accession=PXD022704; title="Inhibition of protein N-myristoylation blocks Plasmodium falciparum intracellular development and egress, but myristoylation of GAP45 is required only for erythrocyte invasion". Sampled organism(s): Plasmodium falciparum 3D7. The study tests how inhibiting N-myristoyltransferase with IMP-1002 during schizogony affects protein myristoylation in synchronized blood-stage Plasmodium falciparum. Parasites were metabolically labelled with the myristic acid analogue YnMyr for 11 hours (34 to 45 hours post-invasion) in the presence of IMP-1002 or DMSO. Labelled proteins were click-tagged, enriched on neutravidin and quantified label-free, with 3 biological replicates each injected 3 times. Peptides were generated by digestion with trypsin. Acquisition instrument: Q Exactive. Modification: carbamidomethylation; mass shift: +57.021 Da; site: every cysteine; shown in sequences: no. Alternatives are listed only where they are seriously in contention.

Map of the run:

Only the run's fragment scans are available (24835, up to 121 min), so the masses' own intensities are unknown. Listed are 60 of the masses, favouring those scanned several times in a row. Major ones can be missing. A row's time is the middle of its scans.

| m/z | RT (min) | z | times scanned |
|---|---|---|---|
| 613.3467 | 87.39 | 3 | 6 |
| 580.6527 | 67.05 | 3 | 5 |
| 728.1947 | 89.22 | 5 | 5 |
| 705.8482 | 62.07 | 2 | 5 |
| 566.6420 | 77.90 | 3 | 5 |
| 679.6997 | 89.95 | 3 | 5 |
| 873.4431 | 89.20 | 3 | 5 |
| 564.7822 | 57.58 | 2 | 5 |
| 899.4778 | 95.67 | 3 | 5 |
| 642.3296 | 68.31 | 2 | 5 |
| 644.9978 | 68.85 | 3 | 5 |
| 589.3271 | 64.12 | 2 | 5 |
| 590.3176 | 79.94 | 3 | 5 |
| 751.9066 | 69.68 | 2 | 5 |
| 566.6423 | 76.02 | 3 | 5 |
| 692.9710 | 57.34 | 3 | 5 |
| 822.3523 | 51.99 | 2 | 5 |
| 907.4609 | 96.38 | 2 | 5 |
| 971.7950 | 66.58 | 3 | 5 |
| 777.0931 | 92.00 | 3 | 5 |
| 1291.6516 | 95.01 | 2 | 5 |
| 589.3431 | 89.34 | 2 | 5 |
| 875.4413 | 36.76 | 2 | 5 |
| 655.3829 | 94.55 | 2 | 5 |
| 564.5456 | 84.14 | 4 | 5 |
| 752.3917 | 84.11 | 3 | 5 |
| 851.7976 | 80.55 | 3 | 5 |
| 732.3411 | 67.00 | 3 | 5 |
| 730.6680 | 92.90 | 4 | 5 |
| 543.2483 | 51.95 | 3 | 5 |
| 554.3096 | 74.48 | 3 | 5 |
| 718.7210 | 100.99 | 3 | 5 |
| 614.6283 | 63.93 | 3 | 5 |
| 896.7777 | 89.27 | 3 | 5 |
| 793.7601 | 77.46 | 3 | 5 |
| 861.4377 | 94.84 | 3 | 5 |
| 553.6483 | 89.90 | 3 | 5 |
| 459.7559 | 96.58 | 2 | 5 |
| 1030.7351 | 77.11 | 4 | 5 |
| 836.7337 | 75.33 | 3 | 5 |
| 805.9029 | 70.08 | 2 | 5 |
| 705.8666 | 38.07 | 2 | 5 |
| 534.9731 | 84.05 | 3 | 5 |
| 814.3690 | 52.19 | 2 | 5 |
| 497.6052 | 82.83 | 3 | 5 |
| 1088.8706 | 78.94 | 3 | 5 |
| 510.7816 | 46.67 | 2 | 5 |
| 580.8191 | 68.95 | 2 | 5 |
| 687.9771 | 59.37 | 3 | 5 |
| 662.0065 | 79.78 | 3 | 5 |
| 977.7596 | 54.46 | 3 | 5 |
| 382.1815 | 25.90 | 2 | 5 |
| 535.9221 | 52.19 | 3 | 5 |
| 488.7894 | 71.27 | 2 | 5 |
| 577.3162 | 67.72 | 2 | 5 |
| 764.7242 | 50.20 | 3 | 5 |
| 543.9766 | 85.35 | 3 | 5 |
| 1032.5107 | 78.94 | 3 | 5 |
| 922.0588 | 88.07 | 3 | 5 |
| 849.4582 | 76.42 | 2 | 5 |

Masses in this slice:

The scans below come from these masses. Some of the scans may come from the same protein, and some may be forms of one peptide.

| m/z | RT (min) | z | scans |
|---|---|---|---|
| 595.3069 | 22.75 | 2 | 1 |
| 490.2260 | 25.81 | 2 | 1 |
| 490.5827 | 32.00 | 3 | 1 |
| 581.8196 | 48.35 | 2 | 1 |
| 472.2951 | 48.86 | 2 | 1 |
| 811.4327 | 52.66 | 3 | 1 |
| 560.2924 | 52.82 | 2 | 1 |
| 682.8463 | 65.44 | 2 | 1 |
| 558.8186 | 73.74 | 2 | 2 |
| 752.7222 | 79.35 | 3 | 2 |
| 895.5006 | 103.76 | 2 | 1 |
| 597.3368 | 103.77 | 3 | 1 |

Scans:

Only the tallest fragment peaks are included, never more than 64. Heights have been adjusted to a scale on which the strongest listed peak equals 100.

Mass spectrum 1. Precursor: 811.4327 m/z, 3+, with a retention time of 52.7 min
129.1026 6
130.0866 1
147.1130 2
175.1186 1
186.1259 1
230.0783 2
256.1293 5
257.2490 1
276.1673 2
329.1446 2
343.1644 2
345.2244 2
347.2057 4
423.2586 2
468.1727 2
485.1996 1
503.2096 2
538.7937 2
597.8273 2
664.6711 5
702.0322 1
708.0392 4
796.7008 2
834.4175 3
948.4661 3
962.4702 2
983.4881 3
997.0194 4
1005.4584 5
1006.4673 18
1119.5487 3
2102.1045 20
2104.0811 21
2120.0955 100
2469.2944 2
Ions assigned: nothing assigned
Putative IDs: no reliable match

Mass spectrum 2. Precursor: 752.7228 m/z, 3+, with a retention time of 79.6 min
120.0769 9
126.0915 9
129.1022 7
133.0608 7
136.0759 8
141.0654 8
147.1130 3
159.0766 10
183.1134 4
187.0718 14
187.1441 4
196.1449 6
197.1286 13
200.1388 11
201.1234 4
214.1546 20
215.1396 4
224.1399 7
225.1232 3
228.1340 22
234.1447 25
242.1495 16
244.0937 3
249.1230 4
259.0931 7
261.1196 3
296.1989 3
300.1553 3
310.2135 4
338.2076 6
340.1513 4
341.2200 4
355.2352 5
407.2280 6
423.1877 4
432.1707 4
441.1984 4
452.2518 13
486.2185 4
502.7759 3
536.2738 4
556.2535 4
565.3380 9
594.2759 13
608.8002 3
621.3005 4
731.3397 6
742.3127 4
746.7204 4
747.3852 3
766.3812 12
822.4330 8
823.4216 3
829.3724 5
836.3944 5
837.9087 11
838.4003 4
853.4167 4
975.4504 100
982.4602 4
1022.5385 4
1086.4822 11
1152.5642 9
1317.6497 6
Ions assigned: y1 +K at 147.1130 | y2 +S at 234.1447 | y6 at 594.2759 | y7 +H at 731.3397 | y9 +PF at 975.4504 | y11²⁺ +LQ at 608.8002 | y12 +T at 1317.6497 | y15²⁺ +EEV at 837.9087 | b2 +QL at 242.1495 | b3 +I at 355.2352 | y1-H2O at 129.1022 | y10-NH3 at 1086.4822 | y15-NH3²⁺ at 829.3724 | b2-H2O at 224.1399 | b2-NH3 at 225.1232 | b3-NH3 at 338.2076 | b4-NH3 at 452.2518 | b5-NH3 at 565.3380 | b7-H2O at 822.4330 | b7-NH3 at 823.4216 | b9-H2O at 1022.5385 | a2 at 214.1546 | parent-H2O³⁺ at 746.7204 | int(SA-H2O) at 141.0654 | int(SA) at 159.0766 | int(VT-H2O) at 183.1134 | int(TL-CO) at 187.1441 | int(TL-H2O) at 197.1286 | int(IN-CO) at 200.1388 | int(VT) at 201.1234 | int(TL) at 215.1396 | int(IN) at 228.1340 | int(EE) at 259.0931 | int(LIN) at 341.2200 | int(NIEE) at 486.2185
Putative IDs:
1. QLINIEEVTLQPFHSASDSK, 99%

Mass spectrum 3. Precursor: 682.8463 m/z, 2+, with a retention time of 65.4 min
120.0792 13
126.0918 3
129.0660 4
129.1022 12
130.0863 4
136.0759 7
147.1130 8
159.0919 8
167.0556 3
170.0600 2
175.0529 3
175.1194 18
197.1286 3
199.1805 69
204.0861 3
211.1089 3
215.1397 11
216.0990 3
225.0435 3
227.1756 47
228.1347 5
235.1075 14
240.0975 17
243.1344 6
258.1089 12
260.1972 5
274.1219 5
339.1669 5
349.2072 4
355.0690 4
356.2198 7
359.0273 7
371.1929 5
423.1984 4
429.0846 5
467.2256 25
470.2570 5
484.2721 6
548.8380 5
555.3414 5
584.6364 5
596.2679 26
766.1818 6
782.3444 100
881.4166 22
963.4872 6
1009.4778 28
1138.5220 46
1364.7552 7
Ions assigned: y1 +R at 175.1194 | y3 +YE at 467.2256 | y4 +E at 596.2679 | y5 +W at 782.3444 | y6 +V at 881.4166 | y7 +Q at 1009.4778 | y8 +E at 1138.5220 | b2 +LL at 227.1756 | b3 +E at 356.2198 | b4 +Q at 484.2721 | a2 at 199.1805 | int(LE-CO) at 215.1397 | int(QV) at 228.1347 | int(EQ-H2O) at 240.0975 | int(LE) at 243.1344 | int(EQ) at 258.1089 | int(LEQ) at 371.1929 | immonium Y at 136.0759 | immonium W at 159.0919
Putative IDs:
1. LLEQVWEYER, 99%

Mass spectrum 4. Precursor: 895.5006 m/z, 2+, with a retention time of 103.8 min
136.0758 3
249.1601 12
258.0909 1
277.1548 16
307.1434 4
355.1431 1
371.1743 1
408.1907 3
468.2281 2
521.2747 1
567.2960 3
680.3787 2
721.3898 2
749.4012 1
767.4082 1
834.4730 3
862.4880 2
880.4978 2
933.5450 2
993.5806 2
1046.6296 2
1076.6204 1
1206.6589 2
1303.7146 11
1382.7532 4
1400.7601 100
Ions assigned: y2 +CK at 307.1434 | y3 +T at 408.1907 | y4 +L at 521.2747 | y6 +SL at 721.3898 | y7 +L at 834.4730 | y8 +V at 933.5450 | y9 +L at 1046.6296 | y10 +C at 1206.6589 | y11 +P at 1303.7146 | y12 +P at 1400.7601 | b2 +YL at 277.1548 | y12-H2O at 1382.7532 | a2 at 249.1601 | int(PC) at 258.0909 | int(PPC) at 355.1431 | int(PCL) at 371.1743 | int(IPPC) at 468.2281 | int(PPCLV) at 567.2960 | int(PPCLVL) at 680.3787 | immonium Y at 136.0758
Putative IDs:
1. YLIPPCLVLSLLTCK, 99%

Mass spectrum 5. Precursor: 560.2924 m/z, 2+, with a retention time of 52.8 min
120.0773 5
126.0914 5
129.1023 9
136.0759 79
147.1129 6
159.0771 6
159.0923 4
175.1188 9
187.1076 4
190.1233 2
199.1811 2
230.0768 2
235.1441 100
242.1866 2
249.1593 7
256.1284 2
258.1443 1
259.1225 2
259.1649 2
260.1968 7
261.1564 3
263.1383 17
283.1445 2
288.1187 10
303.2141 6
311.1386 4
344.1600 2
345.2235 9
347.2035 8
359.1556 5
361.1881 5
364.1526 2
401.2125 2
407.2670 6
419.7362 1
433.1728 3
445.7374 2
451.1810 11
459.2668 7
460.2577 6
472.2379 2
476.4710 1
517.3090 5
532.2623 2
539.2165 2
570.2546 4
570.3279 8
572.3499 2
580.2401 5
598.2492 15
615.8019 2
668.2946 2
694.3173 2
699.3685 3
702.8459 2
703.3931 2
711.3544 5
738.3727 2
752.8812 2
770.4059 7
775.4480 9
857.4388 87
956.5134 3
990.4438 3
Ions assigned: y1 +K at 147.1129 | y2 +I at 260.1968 | y3 +F at 407.2670 | y4 +Y at 570.3279 | y5 +E at 699.3685 | y6 +A at 770.4059 | y7 +S at 857.4388 | y8 +V at 956.5134 | b2 +YV at 263.1383 | y1-H2O at 129.1023 | y2-H2O at 242.1866 | a2 at 235.1441 | int(SA) at 159.0771 | int(VS) at 187.1076 | int(VSA) at 258.1443 | int(YF-CO) at 283.1445 | int(SAE) at 288.1187 | int(YF) at 311.1386 | int(AEY) at 364.1526 | int(SAEY) at 451.1810 | immonium Y at 136.0759
Putative IDs:
1. YVSAEYFIK, 99%

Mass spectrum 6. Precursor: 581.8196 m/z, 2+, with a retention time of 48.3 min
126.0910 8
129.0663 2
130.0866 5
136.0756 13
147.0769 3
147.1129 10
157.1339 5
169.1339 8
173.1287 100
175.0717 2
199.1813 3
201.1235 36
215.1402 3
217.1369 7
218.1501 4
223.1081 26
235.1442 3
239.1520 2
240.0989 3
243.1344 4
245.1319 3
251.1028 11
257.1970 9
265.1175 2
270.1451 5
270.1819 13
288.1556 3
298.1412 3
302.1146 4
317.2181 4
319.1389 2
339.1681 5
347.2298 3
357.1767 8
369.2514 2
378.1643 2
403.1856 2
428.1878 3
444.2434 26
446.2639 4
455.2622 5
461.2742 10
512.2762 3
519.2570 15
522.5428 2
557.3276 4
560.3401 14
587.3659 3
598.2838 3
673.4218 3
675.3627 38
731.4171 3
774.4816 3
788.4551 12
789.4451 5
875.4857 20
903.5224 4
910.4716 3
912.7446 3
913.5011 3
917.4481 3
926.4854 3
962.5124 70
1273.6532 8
Ions assigned: y1 +K at 147.1129 | y3 +SL at 347.2298 | y4 +N at 461.2742 | y5 +V at 560.3401 | y6 +D at 675.3627 | y7 +I at 788.4551 | y8 +S at 875.4857 | y9 +S at 962.5124 | b2 +SL at 201.1235 | b3 +S at 288.1556 | y1-NH3 at 130.0866 | y4-NH3 at 444.2434 | b3-H2O at 270.1451 | b4-H2O at 357.1767 | a2 at 173.1287 | int(SS-CO) at 147.0769 | int(SS) at 175.0717 | int(SSID) at 403.1856
Putative IDs:
1. SLSSIDVNSLK, 99%

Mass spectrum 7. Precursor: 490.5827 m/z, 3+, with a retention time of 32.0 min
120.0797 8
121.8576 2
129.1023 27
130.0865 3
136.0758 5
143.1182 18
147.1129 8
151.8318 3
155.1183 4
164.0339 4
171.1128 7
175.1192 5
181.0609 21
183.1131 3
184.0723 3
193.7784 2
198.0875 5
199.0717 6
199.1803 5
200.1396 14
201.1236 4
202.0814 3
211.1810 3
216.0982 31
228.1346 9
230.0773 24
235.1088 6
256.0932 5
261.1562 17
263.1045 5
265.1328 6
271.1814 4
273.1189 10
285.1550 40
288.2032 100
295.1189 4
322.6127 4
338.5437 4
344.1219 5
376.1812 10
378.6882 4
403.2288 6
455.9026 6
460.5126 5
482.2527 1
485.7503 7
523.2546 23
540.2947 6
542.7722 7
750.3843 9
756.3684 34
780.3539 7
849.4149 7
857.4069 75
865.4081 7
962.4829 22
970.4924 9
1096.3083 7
Ions assigned: y1 +R at 175.1192 | y2 +I at 288.2032 | y3 +D at 403.2288 | y4 +H at 540.2947 | y6 +SE at 756.3684 | y6²⁺ at 378.6882 | y7 +T at 857.4069 | y8 +L at 970.4924 | y8²⁺ at 485.7503 | y9²⁺ +N at 542.7722 | b2 +SQ at 216.0982 | b3 +G at 273.1189 | y2-NH3 at 271.1814 | y4-NH3 at 523.2546 | b2-H2O at 198.0875 | b2-NH3 at 199.0717 | b3-NH3 at 256.0932 | int(GI-CO) at 143.1182 | int(GI) at 171.1128 | int(IN-CO) at 200.1396 | int(IN) at 228.1346 | int(GIN) at 285.1550
Putative IDs:
1. SQGINLTSEHDIR, 99%

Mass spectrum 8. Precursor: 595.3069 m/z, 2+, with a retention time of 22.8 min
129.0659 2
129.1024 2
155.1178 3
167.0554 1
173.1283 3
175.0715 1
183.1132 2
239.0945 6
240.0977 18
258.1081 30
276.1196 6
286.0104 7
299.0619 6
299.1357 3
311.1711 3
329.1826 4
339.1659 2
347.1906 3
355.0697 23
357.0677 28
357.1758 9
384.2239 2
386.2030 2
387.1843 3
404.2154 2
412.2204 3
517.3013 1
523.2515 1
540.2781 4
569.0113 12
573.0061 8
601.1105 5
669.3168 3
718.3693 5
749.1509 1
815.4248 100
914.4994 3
Ions assigned: y3 +QEK at 404.2154 | y4 +I at 517.3013 | y6 +SN at 718.3693 | y7 +P at 815.4248 | y8 +V at 914.4994 | b2 +SS at 175.0715 | b3 +T at 276.1196 | y1-H2O at 129.1024 | y3-H2O at 386.2030 | y3-NH3 at 387.1843 | b3-H2O at 258.1081 | b4-H2O at 357.1758 | int(PSN) at 299.1357 | int(PSNI) at 412.2204 | int(PSNIQ) at 540.2781 | int(PSNIQE) at 669.3168
Putative IDs:
1. SSTVPSNIQEK, 99%

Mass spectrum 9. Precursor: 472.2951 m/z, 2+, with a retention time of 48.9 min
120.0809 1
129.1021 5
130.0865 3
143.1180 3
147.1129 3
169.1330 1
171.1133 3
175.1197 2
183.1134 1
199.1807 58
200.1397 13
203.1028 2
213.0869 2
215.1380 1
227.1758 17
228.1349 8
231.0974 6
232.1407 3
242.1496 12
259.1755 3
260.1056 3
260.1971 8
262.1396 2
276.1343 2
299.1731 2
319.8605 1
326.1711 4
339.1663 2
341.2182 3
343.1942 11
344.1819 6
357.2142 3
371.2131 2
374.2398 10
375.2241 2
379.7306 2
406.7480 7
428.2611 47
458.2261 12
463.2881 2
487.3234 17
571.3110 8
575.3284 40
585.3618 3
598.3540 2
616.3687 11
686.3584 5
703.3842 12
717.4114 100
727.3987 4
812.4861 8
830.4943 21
Ions assigned: y1 +K at 147.1129 | y2 +L at 260.1971 | y3 +N at 374.2398 | y4 +L at 487.3234 | y5 +E at 616.3687 | y6 +T at 717.4114 | y7 +L at 830.4943 | b2 +IL at 227.1758 | y1-H2O at 129.1021 | y1-NH3 at 130.0865 | y3-NH3 at 357.2142 | y5-H2O at 598.3540 | y7-H2O at 812.4861 | y7-H2O²⁺ at 406.7480 | a2 at 199.1807 | parent-H2O²⁺ at 463.2881 | int(LN-CO) at 200.1397 | int(TE-CO) at 203.1028 | int(TE-H2O) at 213.0869 | int(LT) at 215.1380 | int(LN) at 228.1349 | int(TE) at 231.0974 | int(LTE-H2O) at 326.1711 | int(LNL) at 341.2182 | int(LTE) at 344.1819 | int(TELN) at 458.2261
Putative IDs:
1. ILTELNLK, 99%

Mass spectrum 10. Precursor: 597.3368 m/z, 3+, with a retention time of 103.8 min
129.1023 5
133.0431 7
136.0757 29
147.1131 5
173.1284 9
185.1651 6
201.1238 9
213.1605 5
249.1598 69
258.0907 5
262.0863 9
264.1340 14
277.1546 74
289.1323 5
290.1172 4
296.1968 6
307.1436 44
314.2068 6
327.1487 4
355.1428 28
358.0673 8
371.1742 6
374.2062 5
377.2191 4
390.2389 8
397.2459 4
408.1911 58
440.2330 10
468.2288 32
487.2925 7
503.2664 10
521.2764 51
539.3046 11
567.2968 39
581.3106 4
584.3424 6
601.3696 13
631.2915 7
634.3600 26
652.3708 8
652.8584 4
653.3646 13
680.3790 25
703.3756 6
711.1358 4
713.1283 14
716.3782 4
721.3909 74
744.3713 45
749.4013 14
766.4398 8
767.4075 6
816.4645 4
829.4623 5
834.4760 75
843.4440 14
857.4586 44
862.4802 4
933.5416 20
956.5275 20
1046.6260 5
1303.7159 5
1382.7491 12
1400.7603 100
Same neutral mass as scan 4, at another charge and at about the same time. Recurring here: scan 4's y3, y4, y6, y7, y8, y9, y11 and y12.
Ions assigned: y1 +K at 147.1131 | y2 +C at 307.1436 | y3 +T at 408.1911 | y4 +L at 521.2764 | y5 +L at 634.3600 | y6 +S at 721.3909 | y7 +L at 834.4760 | y8 +V at 933.5416 | y9 +L at 1046.6260 | y11 +PC at 1303.7159 | y12 +P at 1400.7603 | b2 +YL at 277.1546 | b3 +I at 390.2389 | b4 +P at 487.2925 | b5 +P at 584.3424 | b6 +C at 744.3713 | b7 +L at 857.4586 | b8 +V at 956.5275 | y1-H2O at 129.1023 | y2-H2O at 289.1323 | y2-NH3 at 290.1172 | y4-H2O at 503.2664 | y6-H2O at 703.3756 | y7-H2O at 816.4645 | y12-H2O at 1382.7491 | a2 at 249.1598 | a6 at 716.3782 | a7 at 829.4623 | int(LS-CO) at 173.1284 | int(LV-CO) at 185.1651 | int(LS) at 201.1238 | int(LV) at 213.1605 | int(PC) at 258.0907 | int(TC) at 262.0863 | int(LSL-H2O) at 296.1968 | int(LSL) at 314.2068 | int(PPC) at 355.1428 | int(PCL) at 371.1742 | int(IPPC) at 468.2288 | int(PPCLV) at 567.2968 | int(PPCLVL) at 680.3790 | immonium C(cam) at 133.0431 | immonium Y at 136.0757
Putative IDs:
1. YLIPPCLVLSLLTCK, 99%

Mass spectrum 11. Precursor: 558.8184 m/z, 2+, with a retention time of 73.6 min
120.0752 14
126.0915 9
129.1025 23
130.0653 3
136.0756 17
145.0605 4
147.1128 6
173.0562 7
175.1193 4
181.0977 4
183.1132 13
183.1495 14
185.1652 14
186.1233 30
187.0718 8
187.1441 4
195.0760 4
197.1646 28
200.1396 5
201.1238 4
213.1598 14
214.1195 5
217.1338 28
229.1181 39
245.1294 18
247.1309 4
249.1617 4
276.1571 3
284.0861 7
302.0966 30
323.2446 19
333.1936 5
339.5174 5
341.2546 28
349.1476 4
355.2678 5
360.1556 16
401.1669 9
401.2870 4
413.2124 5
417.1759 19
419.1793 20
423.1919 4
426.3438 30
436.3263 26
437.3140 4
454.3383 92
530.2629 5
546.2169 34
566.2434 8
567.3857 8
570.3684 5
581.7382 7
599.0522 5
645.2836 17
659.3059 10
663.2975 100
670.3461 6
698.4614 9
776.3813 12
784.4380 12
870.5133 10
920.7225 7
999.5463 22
Ions assigned: y2 +EV at 247.1309 | y4 +N(deam)G at 419.1793 | y5 +F at 566.2434 | y6 +P at 663.2975 | y7 +L at 776.3813 | b3 +KLV at 341.2546 | b4 +L at 454.3383 | b6 +PF at 698.4614 | b8 +N(deam)G at 870.5133 | b9 +E at 999.5463 | y2-H2O at 229.1181 | y4-H2O at 401.1669 | y6-H2O at 645.2836 | b3-H2O at 323.2446 | b4-H2O at 436.3263 | b4-NH3 at 437.3140 | a4 at 426.3438 | int(N(deam)G-CO) at 145.0605 | int(N(deam)G) at 173.0562 | int(LV-CO) at 185.1652 | int(GE) at 187.0718 | int(LV) at 213.1598 | int(PF-CO) at 217.1338 | int(PF) at 245.1294 | int(N(deam)GE-H2O) at 284.0861 | int(N(deam)GE) at 302.0966 | int(PFN(deam)) at 360.1556 | int(PFN(deam)G) at 417.1759 | int(PFN(deam)GE) at 546.2169
Putative IDs:
1. KLVLPFN(deam)GEV, 98%

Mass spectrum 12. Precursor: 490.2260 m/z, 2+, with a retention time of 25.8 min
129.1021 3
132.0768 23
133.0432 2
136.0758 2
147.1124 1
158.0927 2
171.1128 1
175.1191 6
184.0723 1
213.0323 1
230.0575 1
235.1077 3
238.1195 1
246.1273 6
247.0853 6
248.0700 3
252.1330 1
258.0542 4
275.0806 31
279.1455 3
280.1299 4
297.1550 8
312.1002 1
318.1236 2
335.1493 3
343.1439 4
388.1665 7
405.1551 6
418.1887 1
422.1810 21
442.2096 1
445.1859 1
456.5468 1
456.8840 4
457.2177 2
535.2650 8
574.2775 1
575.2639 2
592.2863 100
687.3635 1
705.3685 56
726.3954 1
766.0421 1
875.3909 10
Ions assigned: y1 +R at 175.1191 | y2 +C at 335.1493 | y3 +S at 422.1810 | y4 +I at 535.2650 | y5 +G at 592.2863 | y6 +I at 705.3685 | b2 +NC at 275.0806 | b3 +I at 388.1665 | b4 +G at 445.1859 | y1-NH3 at 158.0927 | y2-NH3 at 318.1236 | y3-NH3 at 405.1551 | y5-H2O at 574.2775 | y5-NH3 at 575.2639 | y6-H2O at 687.3635 | b2-NH3 at 258.0542 | a2 at 247.0853 | int(IG) at 171.1128 | int(SC-H2O) at 230.0575 | int(SC) at 248.0700 | immonium C(cam) at 133.0432
Putative IDs:
1. NCIGISCR, 99%

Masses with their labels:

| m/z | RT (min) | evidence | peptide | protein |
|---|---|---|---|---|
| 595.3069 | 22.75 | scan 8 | SSTVPSNIQEK | EF-hand calcium-binding domain-containing protein, putative (Q8IKJ8) |
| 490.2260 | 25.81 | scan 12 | NCIGISCR | ERD2 |
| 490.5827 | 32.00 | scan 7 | SQGINLTSEHDIR | EF-hand calcium-binding domain-containing protein, putative (Q8IKJ8) |
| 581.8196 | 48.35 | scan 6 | SLSSIDVNSLK | EF-hand calcium-binding domain-containing protein, putative (Q8IKJ8) |
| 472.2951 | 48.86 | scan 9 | ILTELNLK | EF-hand calcium-binding domain-containing protein, putative (Q8IKJ8) |
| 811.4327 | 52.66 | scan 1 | not assigned | - |
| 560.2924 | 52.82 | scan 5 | YVSAEYFIK | EF-hand calcium-binding domain-containing protein, putative (Q8IKJ8) |
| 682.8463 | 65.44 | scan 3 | LLEQVWEYER | EF-hand calcium-binding domain-containing protein, putative (Q8IKJ8) |
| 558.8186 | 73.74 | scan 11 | KLVLPFN(deam)GEV | ERD2 |
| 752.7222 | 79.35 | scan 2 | QLINIEEVTLQPFHSASDSK | EF-hand calcium-binding domain-containing protein, putative (Q8IKJ8) |
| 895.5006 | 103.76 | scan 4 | YLIPPCLVLSLLTCK | ERD2 |
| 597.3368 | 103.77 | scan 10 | YLIPPCLVLSLLTCK | ERD2 |

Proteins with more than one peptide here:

- Scans 2, 3, 5, 6, 7, 8 and 9: 7 peptides of EF-hand calcium-binding domain-containing protein, putative (PF3D7_1463900, Q8IKJ8). These scans cover residues 854-863, 901-911, 938-950, 1003-1013, 1015-1022 and 1043-1071 of its 1071 residues.
- Scans 4, 10, 11 and 12: 3 peptides of ER lumen protein-retaining receptor (ERD2, Q76NM1). These scans cover residues 28-35, 100-114 and 212-221 of its 221 residues.